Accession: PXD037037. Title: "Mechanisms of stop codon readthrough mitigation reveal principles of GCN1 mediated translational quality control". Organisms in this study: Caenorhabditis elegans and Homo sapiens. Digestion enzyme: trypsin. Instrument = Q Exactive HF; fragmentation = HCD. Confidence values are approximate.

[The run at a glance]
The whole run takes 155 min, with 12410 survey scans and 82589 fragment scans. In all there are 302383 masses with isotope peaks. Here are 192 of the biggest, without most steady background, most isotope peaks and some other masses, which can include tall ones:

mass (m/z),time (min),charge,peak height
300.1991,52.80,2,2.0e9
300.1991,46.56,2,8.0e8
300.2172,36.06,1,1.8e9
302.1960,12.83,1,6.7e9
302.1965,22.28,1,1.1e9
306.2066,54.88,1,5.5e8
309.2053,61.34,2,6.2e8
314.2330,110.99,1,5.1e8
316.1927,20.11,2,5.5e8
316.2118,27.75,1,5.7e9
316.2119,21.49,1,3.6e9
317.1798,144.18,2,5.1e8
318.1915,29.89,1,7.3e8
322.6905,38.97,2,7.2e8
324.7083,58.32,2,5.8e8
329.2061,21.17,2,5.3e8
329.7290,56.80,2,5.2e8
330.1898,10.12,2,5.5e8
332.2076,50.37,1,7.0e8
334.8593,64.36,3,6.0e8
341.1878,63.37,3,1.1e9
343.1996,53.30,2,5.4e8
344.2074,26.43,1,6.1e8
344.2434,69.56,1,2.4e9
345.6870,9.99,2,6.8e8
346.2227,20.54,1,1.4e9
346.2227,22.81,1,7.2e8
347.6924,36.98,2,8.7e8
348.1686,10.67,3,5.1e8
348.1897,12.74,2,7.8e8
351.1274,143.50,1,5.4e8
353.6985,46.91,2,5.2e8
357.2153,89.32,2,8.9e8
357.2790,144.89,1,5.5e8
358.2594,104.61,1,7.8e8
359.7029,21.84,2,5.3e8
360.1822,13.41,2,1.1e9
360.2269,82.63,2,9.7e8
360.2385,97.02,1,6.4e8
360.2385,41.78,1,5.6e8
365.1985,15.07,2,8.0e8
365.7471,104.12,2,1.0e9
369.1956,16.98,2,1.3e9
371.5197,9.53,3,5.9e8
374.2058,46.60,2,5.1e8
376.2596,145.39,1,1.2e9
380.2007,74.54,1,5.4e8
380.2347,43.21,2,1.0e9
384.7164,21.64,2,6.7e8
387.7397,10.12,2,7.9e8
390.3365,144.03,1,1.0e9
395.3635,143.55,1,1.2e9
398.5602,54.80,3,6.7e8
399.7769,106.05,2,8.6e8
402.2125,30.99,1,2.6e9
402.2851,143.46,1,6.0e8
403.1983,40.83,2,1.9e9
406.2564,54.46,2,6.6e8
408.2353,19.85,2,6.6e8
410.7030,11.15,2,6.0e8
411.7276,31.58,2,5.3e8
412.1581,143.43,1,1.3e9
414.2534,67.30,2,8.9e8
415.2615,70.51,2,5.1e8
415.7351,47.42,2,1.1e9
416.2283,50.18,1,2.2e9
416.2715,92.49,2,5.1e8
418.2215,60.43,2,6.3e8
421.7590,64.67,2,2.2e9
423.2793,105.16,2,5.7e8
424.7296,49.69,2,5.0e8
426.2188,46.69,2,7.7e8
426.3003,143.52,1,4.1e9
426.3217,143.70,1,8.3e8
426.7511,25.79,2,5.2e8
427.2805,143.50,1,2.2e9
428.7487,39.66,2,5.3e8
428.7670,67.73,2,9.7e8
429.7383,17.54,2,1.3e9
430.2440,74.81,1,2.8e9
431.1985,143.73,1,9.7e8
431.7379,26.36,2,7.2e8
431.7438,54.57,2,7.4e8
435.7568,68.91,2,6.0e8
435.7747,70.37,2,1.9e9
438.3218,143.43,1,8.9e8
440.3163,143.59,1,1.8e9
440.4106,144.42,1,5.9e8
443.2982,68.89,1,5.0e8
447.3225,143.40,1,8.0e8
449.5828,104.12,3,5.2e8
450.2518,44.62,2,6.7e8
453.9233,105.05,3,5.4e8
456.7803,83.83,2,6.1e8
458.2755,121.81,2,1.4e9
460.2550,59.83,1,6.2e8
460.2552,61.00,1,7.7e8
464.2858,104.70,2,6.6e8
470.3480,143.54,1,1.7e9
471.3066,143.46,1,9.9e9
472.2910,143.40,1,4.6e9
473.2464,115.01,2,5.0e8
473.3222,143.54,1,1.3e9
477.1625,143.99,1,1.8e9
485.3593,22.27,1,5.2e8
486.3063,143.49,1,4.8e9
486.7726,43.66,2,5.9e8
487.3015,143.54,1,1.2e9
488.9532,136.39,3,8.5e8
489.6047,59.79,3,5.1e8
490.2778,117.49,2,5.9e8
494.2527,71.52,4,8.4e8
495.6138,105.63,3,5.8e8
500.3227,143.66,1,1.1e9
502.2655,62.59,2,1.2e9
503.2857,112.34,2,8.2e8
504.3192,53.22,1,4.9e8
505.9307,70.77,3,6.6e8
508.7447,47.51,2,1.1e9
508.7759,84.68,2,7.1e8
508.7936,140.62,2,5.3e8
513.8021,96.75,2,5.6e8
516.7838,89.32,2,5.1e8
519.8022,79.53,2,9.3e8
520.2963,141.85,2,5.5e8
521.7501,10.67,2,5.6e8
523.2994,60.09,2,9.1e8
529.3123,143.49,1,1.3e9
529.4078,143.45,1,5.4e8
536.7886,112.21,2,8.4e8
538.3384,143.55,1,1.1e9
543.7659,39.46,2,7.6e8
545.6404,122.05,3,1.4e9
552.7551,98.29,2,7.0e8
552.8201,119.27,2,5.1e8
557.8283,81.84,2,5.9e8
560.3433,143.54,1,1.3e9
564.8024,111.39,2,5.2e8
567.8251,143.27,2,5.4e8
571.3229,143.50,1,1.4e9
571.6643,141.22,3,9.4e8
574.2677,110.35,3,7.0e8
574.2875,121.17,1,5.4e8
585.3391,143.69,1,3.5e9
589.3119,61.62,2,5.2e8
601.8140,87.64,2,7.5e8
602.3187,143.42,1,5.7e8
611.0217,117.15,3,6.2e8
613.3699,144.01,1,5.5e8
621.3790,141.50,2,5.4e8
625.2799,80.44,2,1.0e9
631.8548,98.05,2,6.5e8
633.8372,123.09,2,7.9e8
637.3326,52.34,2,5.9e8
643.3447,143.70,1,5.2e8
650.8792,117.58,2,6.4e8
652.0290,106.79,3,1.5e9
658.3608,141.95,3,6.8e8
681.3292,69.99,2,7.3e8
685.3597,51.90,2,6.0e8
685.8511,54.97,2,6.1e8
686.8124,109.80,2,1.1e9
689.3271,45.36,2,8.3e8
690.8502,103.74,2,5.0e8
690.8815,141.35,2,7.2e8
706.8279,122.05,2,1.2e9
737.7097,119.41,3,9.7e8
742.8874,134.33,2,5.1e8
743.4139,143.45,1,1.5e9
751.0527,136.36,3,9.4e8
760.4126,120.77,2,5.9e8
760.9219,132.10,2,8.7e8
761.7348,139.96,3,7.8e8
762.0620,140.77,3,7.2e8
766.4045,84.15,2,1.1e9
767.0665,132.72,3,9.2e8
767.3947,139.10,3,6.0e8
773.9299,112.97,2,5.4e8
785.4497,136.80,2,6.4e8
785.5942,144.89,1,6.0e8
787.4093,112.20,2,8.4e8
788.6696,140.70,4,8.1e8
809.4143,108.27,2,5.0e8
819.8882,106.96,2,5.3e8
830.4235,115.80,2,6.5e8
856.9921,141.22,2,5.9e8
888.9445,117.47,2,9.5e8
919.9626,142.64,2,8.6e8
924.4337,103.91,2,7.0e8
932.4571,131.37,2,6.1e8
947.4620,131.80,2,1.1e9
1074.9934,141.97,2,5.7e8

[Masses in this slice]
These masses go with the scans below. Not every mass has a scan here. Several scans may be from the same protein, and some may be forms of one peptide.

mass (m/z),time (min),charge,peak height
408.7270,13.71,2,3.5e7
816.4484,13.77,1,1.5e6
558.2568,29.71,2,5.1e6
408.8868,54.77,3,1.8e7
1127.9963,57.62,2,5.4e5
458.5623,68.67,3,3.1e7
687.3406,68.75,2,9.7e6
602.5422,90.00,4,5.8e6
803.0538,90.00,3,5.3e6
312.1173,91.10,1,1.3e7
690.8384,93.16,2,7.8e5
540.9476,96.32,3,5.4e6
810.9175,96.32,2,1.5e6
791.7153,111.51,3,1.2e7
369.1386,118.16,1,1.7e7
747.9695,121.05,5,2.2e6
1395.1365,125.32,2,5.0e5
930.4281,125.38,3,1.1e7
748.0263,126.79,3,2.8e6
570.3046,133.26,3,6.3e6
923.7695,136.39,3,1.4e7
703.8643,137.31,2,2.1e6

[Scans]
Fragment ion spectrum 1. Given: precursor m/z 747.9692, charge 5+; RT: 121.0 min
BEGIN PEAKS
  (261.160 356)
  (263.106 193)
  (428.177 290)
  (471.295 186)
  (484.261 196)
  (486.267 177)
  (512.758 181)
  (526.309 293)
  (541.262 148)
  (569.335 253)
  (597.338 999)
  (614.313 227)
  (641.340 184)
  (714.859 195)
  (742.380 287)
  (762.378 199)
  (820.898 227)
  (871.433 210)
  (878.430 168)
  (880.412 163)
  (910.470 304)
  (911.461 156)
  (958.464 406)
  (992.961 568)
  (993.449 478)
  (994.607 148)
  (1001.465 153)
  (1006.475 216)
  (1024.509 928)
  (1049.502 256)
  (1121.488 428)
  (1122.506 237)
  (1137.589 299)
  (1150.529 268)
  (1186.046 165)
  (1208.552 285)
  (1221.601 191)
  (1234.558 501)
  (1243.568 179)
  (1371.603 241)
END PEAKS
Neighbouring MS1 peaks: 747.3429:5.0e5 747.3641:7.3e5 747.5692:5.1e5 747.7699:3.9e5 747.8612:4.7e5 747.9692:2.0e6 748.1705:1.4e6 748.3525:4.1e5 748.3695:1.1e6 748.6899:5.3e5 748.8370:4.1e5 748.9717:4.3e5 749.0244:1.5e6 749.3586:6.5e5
Sequences that fit:
1) REPTLPSENILNASDLPEHHLYSYSETDTIHR isolated at M+1 (90%)
2) REPTLPSENILN(+0.98)ASDLPEHHLYSYSETDTIHR (5%)
Source protein: 63 kDa sperm flagellar membrane protein (CELE_ZC247.1, G5EBP5)
Peak annotations for the leading candidate:
BEGIN PEAKS
  (261.160 356) unknown
  (263.106 193) unknown
  (428.177 290) internal PSEN
  (471.295 186) unknown
  (484.261 196) b4
  (486.267 177) unknown
  (512.758 181) b9++
  (526.309 293) y4
  (541.262 148) y13+++
  (569.335 253) unknown
  (597.338 999) b5
  (614.313 227) unknown
  (641.340 184) y5
  (714.859 195) unknown
  (742.380 287) y6
  (762.378 199) unknown
  (820.898 227) unknown
  (871.433 210) y7
  (878.430 168) unknown
  (880.412 163) unknown
  (910.470 304) b8
  (911.461 156) unknown
  (958.464 406) y8
  (992.961 568) y16++
  (993.449 478) unknown
  (994.607 148) unknown
  (1001.465 153) unknown
  (1006.475 216) b9-H2O
  (1024.509 928) b9
  (1049.502 256) y17++
  (1121.488 428) unknown
  (1122.506 237) unknown
  (1137.589 299) b10
  (1150.529 268) y19++
  (1186.046 165) y20++
  (1208.552 285) y10
  (1221.601 191) unknown
  (1234.558 501) y21-NH3++
  (1243.568 179) unknown
  (1371.603 241) y11
END PEAKS

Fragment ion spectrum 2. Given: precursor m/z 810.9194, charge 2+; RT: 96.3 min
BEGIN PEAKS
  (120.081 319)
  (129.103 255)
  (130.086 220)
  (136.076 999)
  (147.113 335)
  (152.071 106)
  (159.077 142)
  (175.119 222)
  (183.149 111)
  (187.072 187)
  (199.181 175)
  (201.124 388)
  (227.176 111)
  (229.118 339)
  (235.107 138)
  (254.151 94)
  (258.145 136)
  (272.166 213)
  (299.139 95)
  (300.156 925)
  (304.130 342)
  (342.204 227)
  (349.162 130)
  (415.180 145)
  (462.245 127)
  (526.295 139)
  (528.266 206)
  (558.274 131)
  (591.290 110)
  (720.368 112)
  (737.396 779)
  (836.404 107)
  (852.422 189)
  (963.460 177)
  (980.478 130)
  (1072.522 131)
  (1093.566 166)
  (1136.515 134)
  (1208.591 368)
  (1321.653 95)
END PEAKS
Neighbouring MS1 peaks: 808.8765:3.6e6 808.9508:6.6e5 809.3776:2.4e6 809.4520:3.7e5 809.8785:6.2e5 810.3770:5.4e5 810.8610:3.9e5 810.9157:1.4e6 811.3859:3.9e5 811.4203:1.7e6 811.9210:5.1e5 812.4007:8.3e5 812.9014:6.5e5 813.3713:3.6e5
Sequences that fit:
1) ADIIDLQDPNHLEK (99%)
Source protein: Peptidyl-prolyl cis-trans isomerase 4 (cyn-4, P52012)
Peak annotations:
BEGIN PEAKS
  (120.081 319) unknown
  (129.103 255) y1-H2O
  (130.086 220) y1-NH3
  (136.076 999) unknown
  (147.113 335) y1
  (152.071 106) unknown
  (159.077 142) a2
  (175.119 222) unknown
  (183.149 111) unknown
  (187.072 187) b2
  (199.181 175) internal II-CO
  (201.124 388) internal DI-CO
  (227.176 111) internal II
  (229.118 339) internal DI
  (235.107 138) unknown
  (254.151 94) unknown
  (258.145 136) y2-H2O
  (272.166 213) unknown
  (299.139 95) unknown
  (300.156 925) b3
  (304.130 342) unknown
  (342.204 227) internal DII
  (349.162 130) internal PNH
  (415.180 145) unknown
  (462.245 127) internal PNHL
  (526.295 139) y4
  (528.266 206) b5
  (558.274 131) unknown
  (591.290 110) internal PNHLE
  (720.368 112) y6-NH3
  (737.396 779) y6
  (836.404 107) unknown
  (852.422 189) y7
  (963.460 177) unknown
  (980.478 130) y8
  (1072.522 131) unknown
  (1093.566 166) y9
  (1136.515 134) unknown
  (1208.591 368) y10
  (1321.653 95) unknown
END PEAKS

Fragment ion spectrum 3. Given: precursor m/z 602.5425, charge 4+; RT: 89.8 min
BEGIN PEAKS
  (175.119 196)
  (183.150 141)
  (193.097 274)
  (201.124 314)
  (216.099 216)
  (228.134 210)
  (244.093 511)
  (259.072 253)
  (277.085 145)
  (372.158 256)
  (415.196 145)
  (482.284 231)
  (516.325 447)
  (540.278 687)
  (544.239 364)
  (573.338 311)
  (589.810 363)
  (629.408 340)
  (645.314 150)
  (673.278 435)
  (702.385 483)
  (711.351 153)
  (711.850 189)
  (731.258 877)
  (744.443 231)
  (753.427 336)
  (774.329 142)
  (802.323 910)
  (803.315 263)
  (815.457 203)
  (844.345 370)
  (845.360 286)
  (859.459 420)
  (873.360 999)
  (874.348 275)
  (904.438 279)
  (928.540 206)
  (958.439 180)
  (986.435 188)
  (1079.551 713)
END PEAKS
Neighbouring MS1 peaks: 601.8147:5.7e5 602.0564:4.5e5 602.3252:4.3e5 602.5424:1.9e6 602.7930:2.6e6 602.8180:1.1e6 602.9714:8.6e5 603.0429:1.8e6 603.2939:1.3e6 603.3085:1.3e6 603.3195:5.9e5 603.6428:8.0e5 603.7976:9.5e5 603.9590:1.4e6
Sequences that fit:
1) REEEEEALNEVGYDDLGGVRK (99%)
Source protein: Transitional endoplasmic reticulum ATPase homolog 2 (cdc-48.2, P54812)
Peak annotations:
BEGIN PEAKS
  (175.119 196) unknown
  (183.150 141) unknown
  (193.097 274) unknown
  (201.124 314) unknown
  (216.099 216) internal NE-CO
  (228.134 210) internal LN
  (244.093 511) internal NE
  (259.072 253) unknown
  (277.085 145) unknown
  (372.158 256) unknown
  (415.196 145) b3
  (482.284 231) unknown
  (516.325 447) y5
  (540.278 687) y10++
  (544.239 364) b4
  (573.338 311) unknown
  (589.810 363) y11++
  (629.408 340) y6
  (645.314 150) unknown
  (673.278 435) b5
  (702.385 483) unknown
  (711.351 153) y13++
  (711.850 189) y13++ isotope
  (731.258 877) unknown
  (744.443 231) y7
  (753.427 336) unknown
  (774.329 142) a6
  (802.323 910) b6
  (803.315 263) unknown
  (815.457 203) unknown
  (844.345 370) unknown
  (845.360 286) a7
  (859.459 420) y8
  (873.360 999) b7
  (874.348 275) unknown
  (904.438 279) unknown
  (928.540 206) unknown
  (958.439 180) unknown
  (986.435 188) b8
  (1079.551 713) y10
END PEAKS

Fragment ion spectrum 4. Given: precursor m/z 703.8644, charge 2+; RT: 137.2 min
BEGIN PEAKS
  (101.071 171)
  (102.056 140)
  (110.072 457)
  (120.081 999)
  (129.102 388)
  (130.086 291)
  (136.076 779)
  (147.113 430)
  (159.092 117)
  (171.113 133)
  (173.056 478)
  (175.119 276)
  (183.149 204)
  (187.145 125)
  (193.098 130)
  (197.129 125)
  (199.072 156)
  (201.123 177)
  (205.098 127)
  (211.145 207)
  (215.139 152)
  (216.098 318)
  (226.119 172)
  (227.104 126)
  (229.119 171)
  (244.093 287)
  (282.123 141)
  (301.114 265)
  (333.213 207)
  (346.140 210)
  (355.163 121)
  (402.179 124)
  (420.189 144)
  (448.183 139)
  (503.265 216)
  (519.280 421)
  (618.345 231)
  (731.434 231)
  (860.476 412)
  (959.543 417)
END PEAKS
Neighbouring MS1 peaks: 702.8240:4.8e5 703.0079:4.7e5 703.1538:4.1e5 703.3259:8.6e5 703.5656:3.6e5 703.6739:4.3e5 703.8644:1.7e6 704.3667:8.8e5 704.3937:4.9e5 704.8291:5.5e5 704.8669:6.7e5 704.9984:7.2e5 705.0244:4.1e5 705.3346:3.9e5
Sequences that fit:
1) DGAGFVELVGESVK (99%)
Source protein: 15-oxoprostaglandin 13-reductase (CELE_F39B2.3, O45496)
Peak annotations:
BEGIN PEAKS
  (101.071 171) unknown
  (102.056 140) Imm-E
  (110.072 457) unknown
  (120.081 999) Imm-F
  (129.102 388) y1-H2O
  (130.086 291) y1-NH3
  (136.076 779) unknown
  (147.113 430) y1
  (159.092 117) unknown
  (171.113 133) unknown
  (173.056 478) b2
  (175.119 276) unknown
  (183.149 204) unknown
  (187.145 125) unknown
  (193.098 130) unknown
  (197.129 125) unknown
  (199.072 156) unknown
  (201.123 177) internal VE-CO
  (205.098 127) internal GF
  (211.145 207) unknown
  (215.139 152) unknown
  (216.098 318) a3
  (226.119 172) unknown
  (227.104 126) unknown
  (229.119 171) internal VE
  (244.093 287) b3
  (282.123 141) unknown
  (301.114 265) b4
  (333.213 207) y3
  (346.140 210) unknown
  (355.163 121) unknown
  (402.179 124) unknown
  (420.189 144) a5
  (448.183 139) b5
  (503.265 216) unknown
  (519.280 421) y5
  (618.345 231) y6
  (731.434 231) y7
  (860.476 412) y8
  (959.543 417) y9
END PEAKS

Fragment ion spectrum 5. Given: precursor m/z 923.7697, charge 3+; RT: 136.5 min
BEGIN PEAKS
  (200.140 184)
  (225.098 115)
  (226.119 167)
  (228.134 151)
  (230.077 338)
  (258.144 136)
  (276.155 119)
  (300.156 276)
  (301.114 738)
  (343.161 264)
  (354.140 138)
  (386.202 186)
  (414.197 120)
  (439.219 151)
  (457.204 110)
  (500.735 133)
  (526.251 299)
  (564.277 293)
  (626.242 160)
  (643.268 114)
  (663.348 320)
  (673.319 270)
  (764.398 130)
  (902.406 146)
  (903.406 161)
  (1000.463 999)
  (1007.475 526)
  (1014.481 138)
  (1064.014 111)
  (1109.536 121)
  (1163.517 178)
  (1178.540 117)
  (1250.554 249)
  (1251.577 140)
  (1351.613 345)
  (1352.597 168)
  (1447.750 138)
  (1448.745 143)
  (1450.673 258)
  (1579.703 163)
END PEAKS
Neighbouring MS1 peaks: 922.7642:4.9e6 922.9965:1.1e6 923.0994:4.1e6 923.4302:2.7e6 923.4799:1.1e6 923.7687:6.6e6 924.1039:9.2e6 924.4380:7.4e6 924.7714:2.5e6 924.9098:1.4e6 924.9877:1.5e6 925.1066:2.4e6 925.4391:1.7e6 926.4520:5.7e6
Sequences that fit:
1) ADNLNDIPLSHEVTSYPTEFSYEK (99%)
Source protein: 63 kDa sperm flagellar membrane protein (CELE_ZC247.1, G5EBP5)
Peak annotations:
BEGIN PEAKS
  (200.140 184) internal NL-CO
  (225.098 115) internal SH
  (226.119 167) unknown
  (228.134 151) internal NL
  (230.077 338) internal DN
  (258.144 136) y2-H2O
  (276.155 119) y2
  (300.156 276) unknown
  (301.114 738) b3
  (343.161 264) internal DNL
  (354.140 138) internal SHE
  (386.202 186) a4
  (414.197 120) b4
  (439.219 151) y3
  (457.204 110) internal DNLN
  (500.735 133) y8++
  (526.251 299) y4
  (564.277 293) internal PLSHE
  (626.242 160) b6-NH3
  (643.268 114) b6
  (663.348 320) internal PLSHEV
  (673.319 270) y5
  (764.398 130) unknown
  (902.406 146) y15++
  (903.406 161) y7
  (1000.463 999) y8
  (1007.475 526) y17++
  (1014.481 138) unknown
  (1064.014 111) y18++
  (1109.536 121) unknown
  (1163.517 178) y9
  (1178.540 117) y20++
  (1250.554 249) y10
  (1251.577 140) unknown
  (1351.613 345) y11
  (1352.597 168) unknown
  (1447.750 138) unknown
  (1448.745 143) unknown
  (1450.673 258) y12
  (1579.703 163) y13
END PEAKS

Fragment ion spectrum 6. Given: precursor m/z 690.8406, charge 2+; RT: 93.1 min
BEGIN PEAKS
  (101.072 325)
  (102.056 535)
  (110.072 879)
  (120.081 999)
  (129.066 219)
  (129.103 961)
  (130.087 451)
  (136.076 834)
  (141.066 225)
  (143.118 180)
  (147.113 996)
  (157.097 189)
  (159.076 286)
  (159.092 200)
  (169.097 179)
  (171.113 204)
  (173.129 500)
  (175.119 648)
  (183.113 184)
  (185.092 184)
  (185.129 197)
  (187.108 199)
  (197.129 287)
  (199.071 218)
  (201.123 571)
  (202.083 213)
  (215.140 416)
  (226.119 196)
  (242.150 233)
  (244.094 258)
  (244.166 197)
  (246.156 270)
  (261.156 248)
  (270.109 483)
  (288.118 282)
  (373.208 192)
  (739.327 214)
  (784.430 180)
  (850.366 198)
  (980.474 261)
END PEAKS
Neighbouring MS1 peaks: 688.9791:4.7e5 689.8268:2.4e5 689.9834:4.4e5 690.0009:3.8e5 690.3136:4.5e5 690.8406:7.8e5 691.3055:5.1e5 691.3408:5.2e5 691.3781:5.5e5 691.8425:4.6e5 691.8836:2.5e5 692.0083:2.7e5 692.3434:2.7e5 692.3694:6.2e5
Sequences that fit:
1) ASEILQFTDDNK (99%)
Source protein: Dihydroxyacetone phosphate acyltransferase (acl-7, G5EFP8)
Peak annotations:
BEGIN PEAKS
  (101.072 325) Imm-Q
  (102.056 535) Imm-E
  (110.072 879) unknown
  (120.081 999) Imm-F
  (129.066 219) unknown
  (129.103 961) y1-H2O
  (130.087 451) y1-NH3
  (136.076 834) unknown
  (141.066 225) b2-H2O
  (143.118 180) unknown
  (147.113 996) y1
  (157.097 189) unknown
  (159.076 286) b2
  (159.092 200) unknown
  (169.097 179) unknown
  (171.113 204) unknown
  (173.129 500) unknown
  (175.119 648) unknown
  (183.113 184) unknown
  (185.092 184) unknown
  (185.129 197) unknown
  (187.108 199) unknown
  (197.129 287) unknown
  (199.071 218) unknown
  (201.123 571) unknown
  (202.083 213) unknown
  (215.140 416) unknown
  (226.119 196) unknown
  (242.150 233) unknown
  (244.094 258) unknown
  (244.166 197) unknown
  (246.156 270) unknown
  (261.156 248) y2
  (270.109 483) b3-H2O
  (288.118 282) b3
  (373.208 192) unknown
  (739.327 214) y6
  (784.430 180) unknown
  (850.366 198) y7-NH3
  (980.474 261) y8
END PEAKS

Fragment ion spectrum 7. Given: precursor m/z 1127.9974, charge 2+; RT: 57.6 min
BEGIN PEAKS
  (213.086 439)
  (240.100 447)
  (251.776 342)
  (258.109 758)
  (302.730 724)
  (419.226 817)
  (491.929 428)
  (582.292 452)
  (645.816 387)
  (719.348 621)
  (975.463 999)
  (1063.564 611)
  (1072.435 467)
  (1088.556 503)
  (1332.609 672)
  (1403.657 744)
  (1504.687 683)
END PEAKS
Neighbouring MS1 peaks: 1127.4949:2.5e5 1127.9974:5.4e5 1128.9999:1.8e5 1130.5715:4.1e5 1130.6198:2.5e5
Sequences that fit:
1) SSTETDETADEINAAHYSQGK isolated at M+1 (90%)
Source protein: Peptidyl-prolyl cis-trans isomerase 4 (cyn-4, P52012)
Peak annotations:
BEGIN PEAKS
  (213.086 439) unknown
  (240.100 447) unknown
  (251.776 342) unknown
  (258.109 758) b3-H2O
  (302.730 724) unknown
  (419.226 817) y4
  (491.929 428) unknown
  (582.292 452) y5
  (645.816 387) unknown
  (719.348 621) y6
  (975.463 999) y9
  (1063.564 611) unknown
  (1072.435 467) unknown
  (1088.556 503) y10
  (1332.609 672) y12
  (1403.657 744) y13
  (1504.687 683) y14
END PEAKS

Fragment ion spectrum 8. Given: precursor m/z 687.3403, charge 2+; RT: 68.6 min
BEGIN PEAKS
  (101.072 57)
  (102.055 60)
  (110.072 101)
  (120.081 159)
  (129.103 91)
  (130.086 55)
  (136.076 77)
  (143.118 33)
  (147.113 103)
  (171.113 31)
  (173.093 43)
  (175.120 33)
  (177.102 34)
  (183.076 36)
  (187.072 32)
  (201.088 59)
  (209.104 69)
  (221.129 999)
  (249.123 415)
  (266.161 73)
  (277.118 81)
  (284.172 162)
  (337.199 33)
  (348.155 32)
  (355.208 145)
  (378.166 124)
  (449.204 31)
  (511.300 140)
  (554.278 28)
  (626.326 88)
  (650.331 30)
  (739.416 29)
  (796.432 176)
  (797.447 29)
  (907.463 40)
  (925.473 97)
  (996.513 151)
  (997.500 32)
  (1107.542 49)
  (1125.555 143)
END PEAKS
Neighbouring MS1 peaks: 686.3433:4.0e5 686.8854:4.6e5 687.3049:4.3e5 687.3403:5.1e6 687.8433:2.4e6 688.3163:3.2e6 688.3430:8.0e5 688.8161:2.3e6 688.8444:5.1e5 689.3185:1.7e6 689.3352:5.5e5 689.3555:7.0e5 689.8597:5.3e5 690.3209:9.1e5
Sequences that fit:
1) TFEAEGLDGVAHK (99%)
Source protein: Fatty acid-binding protein homolog 3 (lbp-3, Q20222)
Peak annotations:
BEGIN PEAKS
  (101.072 57) unknown
  (102.055 60) Imm-E
  (110.072 101) Imm-H
  (120.081 159) Imm-F
  (129.103 91) y1-H2O
  (130.086 55) y1-NH3
  (136.076 77) unknown
  (143.118 33) internal GL-CO
  (147.113 103) y1
  (171.113 31) internal GL
  (173.093 43) internal EA-CO
  (175.120 33) unknown
  (177.102 34) unknown
  (183.076 36) internal EA-H2O
  (187.072 32) internal EG
  (201.088 59) internal EA
  (209.104 69) internal AH
  (221.129 999) a2
  (249.123 415) b2
  (266.161 73) y2-H2O
  (277.118 81) internal FE
  (284.172 162) y2
  (337.199 33) y3-H2O
  (348.155 32) internal FEA
  (355.208 145) y3
  (378.166 124) b3
  (449.204 31) b4
  (511.300 140) y5
  (554.278 28) y11-H2O++
  (626.326 88) y6
  (650.331 30) unknown
  (739.416 29) y7
  (796.432 176) y8
  (797.447 29) unknown
  (907.463 40) y9-H2O
  (925.473 97) y9
  (996.513 151) y10
  (997.500 32) unknown
  (1107.542 49) y11-H2O
  (1125.555 143) y11
END PEAKS

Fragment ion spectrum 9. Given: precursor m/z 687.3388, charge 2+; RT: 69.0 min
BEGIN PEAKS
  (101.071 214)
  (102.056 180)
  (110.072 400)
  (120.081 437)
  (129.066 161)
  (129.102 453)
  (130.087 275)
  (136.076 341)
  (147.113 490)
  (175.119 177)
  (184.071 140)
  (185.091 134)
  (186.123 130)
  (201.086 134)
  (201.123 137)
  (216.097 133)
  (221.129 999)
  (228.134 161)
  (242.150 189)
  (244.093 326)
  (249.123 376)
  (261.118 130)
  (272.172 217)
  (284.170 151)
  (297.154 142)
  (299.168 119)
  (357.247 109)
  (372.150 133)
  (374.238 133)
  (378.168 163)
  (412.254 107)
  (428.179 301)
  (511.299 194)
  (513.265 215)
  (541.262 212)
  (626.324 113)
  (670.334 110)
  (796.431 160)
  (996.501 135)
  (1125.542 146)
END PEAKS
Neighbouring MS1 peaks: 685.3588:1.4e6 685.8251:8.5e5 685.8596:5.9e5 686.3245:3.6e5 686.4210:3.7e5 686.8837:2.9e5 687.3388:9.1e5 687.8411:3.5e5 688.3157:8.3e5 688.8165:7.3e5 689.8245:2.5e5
Same precursor as scan 8 and at about the same time. Shared peaks include scan 8's b3, y1, y2, y5, y6, y8, y10 and y11.
Sequences that fit:
1) TFEAEGLDGVAHK (99%)
Source protein: Fatty acid-binding protein homolog 3 (lbp-3, Q20222)
Peak annotations:
BEGIN PEAKS
  (101.071 214) unknown
  (102.056 180) Imm-E
  (110.072 400) Imm-H
  (120.081 437) Imm-F
  (129.066 161) unknown
  (129.102 453) y1-H2O
  (130.087 275) y1-NH3
  (136.076 341) unknown
  (147.113 490) y1
  (175.119 177) unknown
  (184.071 140) unknown
  (185.091 134) unknown
  (186.123 130) unknown
  (201.086 134) internal EA
  (201.123 137) unknown
  (216.097 133) unknown
  (221.129 999) a2
  (228.134 161) internal GVA
  (242.150 189) unknown
  (244.093 326) unknown
  (249.123 376) b2
  (261.118 130) unknown
  (272.172 217) unknown
  (284.170 151) y2
  (297.154 142) unknown
  (299.168 119) unknown
  (357.247 109) unknown
  (372.150 133) unknown
  (374.238 133) unknown
  (378.168 163) b3
  (412.254 107) unknown
  (428.179 301) unknown
  (511.299 194) y5
  (513.265 215) unknown
  (541.262 212) unknown
  (626.324 113) y6
  (670.334 110) unknown
  (796.431 160) y8
  (996.501 135) y10
  (1125.542 146) y11
END PEAKS

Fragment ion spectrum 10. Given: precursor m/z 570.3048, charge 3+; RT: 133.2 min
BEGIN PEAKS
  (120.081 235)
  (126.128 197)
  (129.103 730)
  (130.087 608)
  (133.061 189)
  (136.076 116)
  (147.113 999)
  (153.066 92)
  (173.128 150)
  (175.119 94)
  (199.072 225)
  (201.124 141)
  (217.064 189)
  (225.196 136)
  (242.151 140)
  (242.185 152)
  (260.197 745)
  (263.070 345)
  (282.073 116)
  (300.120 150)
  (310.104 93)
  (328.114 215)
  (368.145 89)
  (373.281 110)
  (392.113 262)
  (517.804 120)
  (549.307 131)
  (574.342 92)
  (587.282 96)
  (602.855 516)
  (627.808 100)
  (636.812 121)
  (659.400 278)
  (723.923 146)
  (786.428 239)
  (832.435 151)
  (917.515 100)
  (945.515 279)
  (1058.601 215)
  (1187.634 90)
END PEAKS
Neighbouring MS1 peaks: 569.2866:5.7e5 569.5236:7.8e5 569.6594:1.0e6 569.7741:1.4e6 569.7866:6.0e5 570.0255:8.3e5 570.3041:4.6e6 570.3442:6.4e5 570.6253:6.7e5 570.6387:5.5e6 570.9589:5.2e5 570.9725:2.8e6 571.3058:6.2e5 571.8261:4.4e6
Sequences that fit:
1) M(+15.99)DELGLFRGDSVILK (99%)
Source protein: Transitional endoplasmic reticulum ATPase homolog 2 (cdc-48.2, P54812)
Peak annotations:
BEGIN PEAKS
  (120.081 235) Imm-F
  (126.128 197) unknown
  (129.103 730) y1-H2O
  (130.087 608) y1-NH3
  (133.061 189) unknown
  (136.076 116) unknown
  (147.113 999) y1
  (153.066 92) unknown
  (173.128 150) unknown
  (175.119 94) unknown
  (199.072 225) b2-CH4SO
  (201.124 141) unknown
  (217.064 189) unknown
  (225.196 136) unknown
  (242.151 140) unknown
  (242.185 152) y2-H2O
  (260.197 745) y2
  (263.070 345) b2
  (282.073 116) unknown
  (300.120 150) unknown
  (310.104 93) unknown
  (328.114 215) b3-CH4SO
  (368.145 89) unknown
  (373.281 110) y3
  (392.113 262) b3
  (517.804 120) y9++
  (549.307 131) unknown
  (574.342 92) y10++
  (587.282 96) unknown
  (602.855 516) y11++
  (627.808 100) unknown
  (636.812 121) unknown
  (659.400 278) y12++
  (723.923 146) y13++
  (786.428 239) unknown
  (832.435 151) unknown
  (917.515 100) unknown
  (945.515 279) unknown
  (1058.601 215) unknown
  (1187.634 90) unknown
END PEAKS

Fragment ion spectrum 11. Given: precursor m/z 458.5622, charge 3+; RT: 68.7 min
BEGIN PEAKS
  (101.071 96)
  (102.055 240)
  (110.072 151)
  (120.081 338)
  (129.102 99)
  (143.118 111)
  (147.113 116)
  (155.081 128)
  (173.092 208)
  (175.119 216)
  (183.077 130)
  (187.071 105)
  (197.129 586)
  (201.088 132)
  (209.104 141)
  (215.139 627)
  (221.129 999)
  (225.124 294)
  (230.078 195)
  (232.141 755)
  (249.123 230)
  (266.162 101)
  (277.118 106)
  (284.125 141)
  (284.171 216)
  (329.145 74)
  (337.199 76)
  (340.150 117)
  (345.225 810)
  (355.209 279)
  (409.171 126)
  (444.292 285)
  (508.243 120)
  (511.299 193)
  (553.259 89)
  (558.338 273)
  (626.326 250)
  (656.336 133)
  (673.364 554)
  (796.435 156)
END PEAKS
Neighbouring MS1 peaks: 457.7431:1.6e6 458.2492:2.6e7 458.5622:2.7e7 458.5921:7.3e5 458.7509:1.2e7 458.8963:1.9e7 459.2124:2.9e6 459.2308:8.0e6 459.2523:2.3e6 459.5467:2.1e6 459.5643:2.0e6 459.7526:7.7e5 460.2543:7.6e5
The same neutral mass as scan 8, in a different charge state and at about the same time. The peaks in common include that scan's b2, y1, y2, y3, y5, y6 and y8.
Sequences that fit:
1) TFEAEGLDGVAHK (99%)
Source protein: Fatty acid-binding protein homolog 3 (lbp-3, Q20222)
Peak annotations:
BEGIN PEAKS
  (101.071 96) unknown
  (102.055 240) Imm-E
  (110.072 151) Imm-H
  (120.081 338) Imm-F
  (129.102 99) y1-H2O
  (143.118 111) unknown
  (147.113 116) y1
  (155.081 128) unknown
  (173.092 208) unknown
  (175.119 216) unknown
  (183.077 130) unknown
  (187.071 105) unknown
  (197.129 586) unknown
  (201.088 132) unknown
  (209.104 141) unknown
  (215.139 627) unknown
  (221.129 999) a2
  (225.124 294) unknown
  (230.078 195) unknown
  (232.141 755) unknown
  (249.123 230) b2
  (266.162 101) y2-H2O
  (277.118 106) unknown
  (284.125 141) unknown
  (284.171 216) y2
  (329.145 74) unknown
  (337.199 76) y3-H2O
  (340.150 117) unknown
  (345.225 810) unknown
  (355.209 279) y3
  (409.171 126) unknown
  (444.292 285) unknown
  (508.243 120) unknown
  (511.299 193) y5
  (553.259 89) unknown
  (558.338 273) unknown
  (626.326 250) y6
  (656.336 133) unknown
  (673.364 554) unknown
  (796.435 156) y8
END PEAKS

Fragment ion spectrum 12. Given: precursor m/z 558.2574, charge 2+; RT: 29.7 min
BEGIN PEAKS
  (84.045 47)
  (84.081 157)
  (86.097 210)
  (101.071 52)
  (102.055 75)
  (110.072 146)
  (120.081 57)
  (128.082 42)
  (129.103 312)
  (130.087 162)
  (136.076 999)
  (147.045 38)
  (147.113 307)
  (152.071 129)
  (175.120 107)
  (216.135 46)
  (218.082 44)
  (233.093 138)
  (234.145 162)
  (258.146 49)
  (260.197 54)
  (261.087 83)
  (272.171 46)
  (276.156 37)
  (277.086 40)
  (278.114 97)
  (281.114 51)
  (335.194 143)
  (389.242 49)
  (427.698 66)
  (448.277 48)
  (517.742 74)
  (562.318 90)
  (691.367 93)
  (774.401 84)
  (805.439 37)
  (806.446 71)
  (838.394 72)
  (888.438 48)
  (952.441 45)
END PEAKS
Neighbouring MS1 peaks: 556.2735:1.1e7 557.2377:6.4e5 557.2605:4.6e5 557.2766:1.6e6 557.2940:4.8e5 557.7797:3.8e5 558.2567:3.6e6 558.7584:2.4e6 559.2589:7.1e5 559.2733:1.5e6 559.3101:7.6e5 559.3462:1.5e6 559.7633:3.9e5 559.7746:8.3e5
Sequences that fit:
1) YNM(+15.99)ENLTSK (99%)
Source protein: Fatty acid-binding protein homolog 3 (lbp-3, Q20222) (or a close relative)
Peak annotations:
BEGIN PEAKS
  (84.045 47) Imm-E-H2O
  (84.081 157) Imm-K-NH3
  (86.097 210) Imm-L/I
  (101.071 52) unknown
  (102.055 75) Imm-E
  (110.072 146) unknown
  (120.081 57) unknown
  (128.082 42) unknown
  (129.103 312) y1-H2O
  (130.087 162) y1-NH3
  (136.076 999) Imm-Y
  (147.045 38) unknown
  (147.113 307) y1
  (152.071 129) unknown
  (175.120 107) unknown
  (216.135 46) y2-H2O
  (218.082 44) unknown
  (233.093 138) unknown
  (234.145 162) y2
  (258.146 49) unknown
  (260.197 54) unknown
  (261.087 83) b2-NH3
  (272.171 46) unknown
  (276.156 37) unknown
  (277.086 40) internal M(+15.99)E
  (278.114 97) b2
  (281.114 51) unknown
  (335.194 143) y3
  (389.242 49) unknown
  (427.698 66) unknown
  (448.277 48) y4
  (517.742 74) unknown
  (562.318 90) y5
  (691.367 93) y6
  (774.401 84) y7-CH4SO
  (805.439 37) unknown
  (806.446 71) unknown
  (838.394 72) y7
  (888.438 48) y8-CH4SO
  (952.441 45) y8
END PEAKS

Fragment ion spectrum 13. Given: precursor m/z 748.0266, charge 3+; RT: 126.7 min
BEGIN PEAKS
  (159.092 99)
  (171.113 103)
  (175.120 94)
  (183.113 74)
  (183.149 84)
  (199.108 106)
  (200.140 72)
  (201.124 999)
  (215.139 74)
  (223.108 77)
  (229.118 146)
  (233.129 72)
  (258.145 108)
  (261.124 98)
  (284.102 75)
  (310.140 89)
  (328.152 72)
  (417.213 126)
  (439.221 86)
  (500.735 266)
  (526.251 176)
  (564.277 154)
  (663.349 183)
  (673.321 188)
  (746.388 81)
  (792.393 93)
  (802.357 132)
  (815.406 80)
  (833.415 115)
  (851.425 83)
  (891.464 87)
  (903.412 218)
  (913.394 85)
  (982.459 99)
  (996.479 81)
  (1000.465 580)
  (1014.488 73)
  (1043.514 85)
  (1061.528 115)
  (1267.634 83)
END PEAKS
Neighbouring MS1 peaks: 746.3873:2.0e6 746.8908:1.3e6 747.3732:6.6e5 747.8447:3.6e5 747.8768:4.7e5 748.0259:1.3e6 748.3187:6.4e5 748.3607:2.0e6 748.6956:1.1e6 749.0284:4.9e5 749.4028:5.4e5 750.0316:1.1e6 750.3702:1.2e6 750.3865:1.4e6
Relative to scan 5, this peptide measures about 527.23 Da lighter. The peaks in common include that scan's y3, y4, y5, y7, y8 and y8++.
Sequences that fit:
1) DIPLSHEVTSYPTEFSYEK (99%)
Source protein: 63 kDa sperm flagellar membrane protein (CELE_ZC247.1, G5EBP5)
Peak annotations:
BEGIN PEAKS
  (159.092 99) unknown
  (171.113 103) internal PT-CO
  (175.120 94) unknown
  (183.113 74) unknown
  (183.149 84) unknown
  (199.108 106) internal PT
  (200.140 72) unknown
  (201.124 999) a2
  (215.139 74) unknown
  (223.108 77) unknown
  (229.118 146) b2
  (233.129 72) internal YP-CO
  (258.145 108) y2-H2O
  (261.124 98) internal YP
  (284.102 75) unknown
  (310.140 89) unknown
  (328.152 72) y5-H2O++
  (417.213 126) unknown
  (439.221 86) y3
  (500.735 266) y8++
  (526.251 176) y4
  (564.277 154) internal PLSHE
  (663.349 183) b6
  (673.321 188) y5
  (746.388 81) unknown
  (792.393 93) b7
  (802.357 132) y6
  (815.406 80) unknown
  (833.415 115) unknown
  (851.425 83) unknown
  (891.464 87) b8
  (903.412 218) y7
  (913.394 85) unknown
  (982.459 99) y8-H2O
  (996.479 81) unknown
  (1000.465 580) y8
  (1014.488 73) unknown
  (1043.514 85) unknown
  (1061.528 115) b10-H2O
  (1267.634 83) unknown
END PEAKS

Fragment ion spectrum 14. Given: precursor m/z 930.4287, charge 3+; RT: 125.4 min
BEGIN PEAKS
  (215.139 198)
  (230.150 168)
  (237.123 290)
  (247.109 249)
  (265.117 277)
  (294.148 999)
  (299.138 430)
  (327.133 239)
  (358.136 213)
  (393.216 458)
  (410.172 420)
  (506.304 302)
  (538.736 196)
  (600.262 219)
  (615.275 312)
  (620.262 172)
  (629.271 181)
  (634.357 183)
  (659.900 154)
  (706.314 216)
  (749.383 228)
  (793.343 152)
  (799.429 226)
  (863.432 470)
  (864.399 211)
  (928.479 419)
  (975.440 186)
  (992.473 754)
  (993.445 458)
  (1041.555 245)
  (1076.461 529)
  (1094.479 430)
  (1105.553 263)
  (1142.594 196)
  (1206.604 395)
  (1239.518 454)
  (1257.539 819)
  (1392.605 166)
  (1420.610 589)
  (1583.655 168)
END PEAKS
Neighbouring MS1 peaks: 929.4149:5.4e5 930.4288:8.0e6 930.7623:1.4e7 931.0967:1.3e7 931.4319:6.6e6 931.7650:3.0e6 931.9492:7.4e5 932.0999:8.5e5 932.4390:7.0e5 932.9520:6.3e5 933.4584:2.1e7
Sequences that fit:
1) LNDPEHSAETYYYTIENDQLVM(+15.99)K (99%)
Source protein: Fatty acid-binding protein homolog 3 (lbp-3, Q20222)
Peak annotations:
BEGIN PEAKS
  (215.139 198) internal TI
  (230.150 168) y2-CH4SO
  (237.123 290) internal TY-CO
  (247.109 249) internal VM(+15.99)
  (265.117 277) internal TY
  (294.148 999) y2
  (299.138 430) internal YY-CO
  (327.133 239) internal YY
  (358.136 213) internal NDQ
  (393.216 458) y3
  (410.172 420) unknown
  (506.304 302) y4
  (538.736 196) b10-H2O++
  (600.262 219) unknown
  (615.275 312) unknown
  (620.262 172) b11-H2O++
  (629.271 181) b11++
  (634.357 183) y5
  (659.900 154) unknown
  (706.314 216) b6
  (749.383 228) y6
  (793.343 152) b7
  (799.429 226) y7-CH4SO
  (863.432 470) y7
  (864.399 211) b8
  (928.479 419) y8-CH4SO
  (975.440 186) y8-NH3
  (992.473 754) y8
  (993.445 458) b9
  (1041.555 245) y9-CH4SO
  (1076.461 529) b10-H2O
  (1094.479 430) b10
  (1105.553 263) y9
  (1142.594 196) unknown
  (1206.604 395) y10
  (1239.518 454) b11-H2O
  (1257.539 819) b11
  (1392.605 166) a12
  (1420.610 589) b12
  (1583.655 168) b13
END PEAKS

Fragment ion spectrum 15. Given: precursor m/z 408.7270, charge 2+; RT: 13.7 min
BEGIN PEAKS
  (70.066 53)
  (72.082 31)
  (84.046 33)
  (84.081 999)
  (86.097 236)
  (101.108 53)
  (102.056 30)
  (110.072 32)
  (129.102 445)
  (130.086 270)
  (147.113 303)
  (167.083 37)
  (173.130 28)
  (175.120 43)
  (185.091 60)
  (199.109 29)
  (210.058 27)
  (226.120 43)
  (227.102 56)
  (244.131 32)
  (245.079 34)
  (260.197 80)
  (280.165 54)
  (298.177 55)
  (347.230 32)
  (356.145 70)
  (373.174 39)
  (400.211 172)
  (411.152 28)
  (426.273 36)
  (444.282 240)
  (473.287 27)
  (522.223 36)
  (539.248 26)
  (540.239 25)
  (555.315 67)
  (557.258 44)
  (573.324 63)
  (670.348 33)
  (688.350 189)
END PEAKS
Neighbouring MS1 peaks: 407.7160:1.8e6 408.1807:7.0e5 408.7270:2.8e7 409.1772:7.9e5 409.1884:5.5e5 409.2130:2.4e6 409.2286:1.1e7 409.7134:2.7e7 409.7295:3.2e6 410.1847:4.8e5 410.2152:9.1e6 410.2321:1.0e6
Sequences that fit:
1) KDEPSLK (85%)
2) another sequence or form (15%)
Peak annotations:
BEGIN PEAKS
  (70.066 53) Imm-P
  (72.082 31) unknown
  (84.046 33) Imm-E-H2O
  (84.081 999) Imm-K-NH3
  (86.097 236) Imm-L/I
  (101.108 53) a1
  (102.056 30) Imm-E
  (110.072 32) unknown
  (129.102 445) y1-H2O
  (130.086 270) y1-NH3
  (147.113 303) y1
  (167.083 37) internal PS-H2O
  (173.130 28) unknown
  (175.120 43) unknown
  (185.091 60) internal PS
  (199.109 29) unknown
  (210.058 27) unknown
  (226.120 43) b2-H2O
  (227.102 56) b2-NH3
  (244.131 32) b2
  (245.079 34) internal DE
  (260.197 80) y2
  (280.165 54) internal PSL-H2O
  (298.177 55) internal PSL
  (347.230 32) y3
  (356.145 70) b3-NH3
  (373.174 39) b3
  (400.211 172) parent-NH3++
  (411.152 28) unknown
  (426.273 36) y4-H2O
  (444.282 240) y4
  (473.287 27) unknown
  (522.223 36) unknown
  (539.248 26) b5-H2O
  (540.239 25) b5-NH3
  (555.315 67) y5-H2O
  (557.258 44) b5
  (573.324 63) y5
  (670.348 33) b6
  (688.350 189) y6
END PEAKS

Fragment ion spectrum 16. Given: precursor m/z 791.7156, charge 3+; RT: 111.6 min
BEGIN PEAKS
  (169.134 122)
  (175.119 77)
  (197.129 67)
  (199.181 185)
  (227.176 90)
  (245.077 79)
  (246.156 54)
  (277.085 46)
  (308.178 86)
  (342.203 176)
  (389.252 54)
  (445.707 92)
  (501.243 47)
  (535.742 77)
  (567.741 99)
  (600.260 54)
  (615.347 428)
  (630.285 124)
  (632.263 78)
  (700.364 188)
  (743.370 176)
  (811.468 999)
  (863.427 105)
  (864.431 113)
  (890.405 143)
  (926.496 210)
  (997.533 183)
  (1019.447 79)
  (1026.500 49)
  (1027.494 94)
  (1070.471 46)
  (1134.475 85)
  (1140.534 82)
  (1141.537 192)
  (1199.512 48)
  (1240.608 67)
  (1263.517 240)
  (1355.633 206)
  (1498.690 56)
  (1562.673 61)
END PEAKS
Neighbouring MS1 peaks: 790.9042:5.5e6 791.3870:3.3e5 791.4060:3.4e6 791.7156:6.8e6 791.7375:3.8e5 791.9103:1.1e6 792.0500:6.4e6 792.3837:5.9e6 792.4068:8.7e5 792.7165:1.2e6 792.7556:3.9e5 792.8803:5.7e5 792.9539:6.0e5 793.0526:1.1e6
Sequences that fit:
1) SARGEELM(+15.99)EDELADPVPEITR (99%)
Source protein: Transitional endoplasmic reticulum ATPase homolog 2 (cdc-48.2, P54812)
Peak annotations:
BEGIN PEAKS
  (169.134 122) internal PV-CO
  (175.119 77) y1
  (197.129 67) internal PV
  (199.181 185) unknown
  (227.176 90) unknown
  (245.077 79) internal ED
  (246.156 54) unknown
  (277.085 46) internal M(+15.99)E
  (308.178 86) y5++
  (342.203 176) unknown
  (389.252 54) y3
  (445.707 92) b8++
  (501.243 47) b5
  (535.742 77) unknown
  (567.741 99) b10++
  (600.260 54) unknown
  (615.347 428) y5
  (630.285 124) b6
  (632.263 78) b11++
  (700.364 188) unknown
  (743.370 176) b7
  (811.468 999) y7
  (863.427 105) y15-H2O++
  (864.431 113) unknown
  (890.405 143) b8
  (926.496 210) y8
  (997.533 183) y9
  (1019.447 79) b9
  (1026.500 49) unknown
  (1027.494 94) unknown
  (1070.471 46) b10-CH4SO
  (1134.475 85) b10
  (1140.534 82) unknown
  (1141.537 192) unknown
  (1199.512 48) b11-CH4SO
  (1240.608 67) unknown
  (1263.517 240) b11
  (1355.633 206) unknown
  (1498.690 56) unknown
  (1562.673 61) b14
END PEAKS

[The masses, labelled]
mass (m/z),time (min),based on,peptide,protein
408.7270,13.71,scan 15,KDEPSLK,-
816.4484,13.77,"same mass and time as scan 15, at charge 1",KDEPSLK,-
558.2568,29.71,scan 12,YNM(+15.99)ENLTSK,lbp-3 (or a close relative)
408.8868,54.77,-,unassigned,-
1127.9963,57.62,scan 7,SSTETDETADEINAAHYSQGK isolated at M+1,cyn-4
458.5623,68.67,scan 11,TFEAEGLDGVAHK,lbp-3
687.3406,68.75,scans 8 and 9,TFEAEGLDGVAHK,lbp-3
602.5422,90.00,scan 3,REEEEEALNEVGYDDLGGVRK,cdc-48.2
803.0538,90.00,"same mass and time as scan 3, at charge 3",REEEEEALNEVGYDDLGGVRK,cdc-48.2
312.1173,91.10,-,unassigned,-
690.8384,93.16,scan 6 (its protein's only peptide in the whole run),ASEILQFTDDNK,acl-7 (rests on one peptide)
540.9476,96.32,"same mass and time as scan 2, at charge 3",ADIIDLQDPNHLEK,cyn-4
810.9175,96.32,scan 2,ADIIDLQDPNHLEK,cyn-4
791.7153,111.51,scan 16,SARGEELM(+15.99)EDELADPVPEITR,cdc-48.2
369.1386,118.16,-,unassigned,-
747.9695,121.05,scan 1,REPTLPSENILNASDLPEHHLYSYSETDTIHR isolated at M+1,63 kDa sperm flagellar membrane protein (G5EBP5)
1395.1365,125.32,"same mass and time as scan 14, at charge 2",LNDPEHSAETYYYTIENDQLVM(+15.99)K,lbp-3
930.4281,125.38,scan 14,LNDPEHSAETYYYTIENDQLVM(+15.99)K,lbp-3
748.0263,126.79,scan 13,DIPLSHEVTSYPTEFSYEK,63 kDa sperm flagellar membrane protein (G5EBP5)
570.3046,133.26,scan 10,M(+15.99)DELGLFRGDSVILK,cdc-48.2
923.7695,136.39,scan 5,ADNLNDIPLSHEVTSYPTEFSYEK,63 kDa sperm flagellar membrane protein (G5EBP5)
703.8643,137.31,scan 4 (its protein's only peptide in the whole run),DGAGFVELVGESVK,15-oxoprostaglandin 13-reductase (O45496) (rests on one peptide)

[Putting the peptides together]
- Scans 1, 5 and 13: 3 peptides of 63 kDa sperm flagellar membrane protein (CELE_ZC247.1, G5EBP5). These scans cover residues 2094-2117 and 4043-4074 of its 4389 residues.
- Scans 2 and 7: 2 peptides of Peptidyl-prolyl cis-trans isomerase 4 (cyn-4, P52012). These scans cover residues 156-169 and 225-245 of its 523 residues.
- Scans 3, 10 and 16: 3 peptides of Transitional endoplasmic reticulum ATPase homolog 2 (cdc-48.2, P54812). These scans cover residues 52-66, 196-216 and 722-742 of its 810 residues.
- Scans 8, 9, 11, 12 and 14: 3 peptides of Fatty acid-binding protein homolog 3 (lbp-3, Q20222). These scans cover residues 74-82, 95-107 and 124-146 of its 165 residues. 1 of the peptides could also come from a close relative.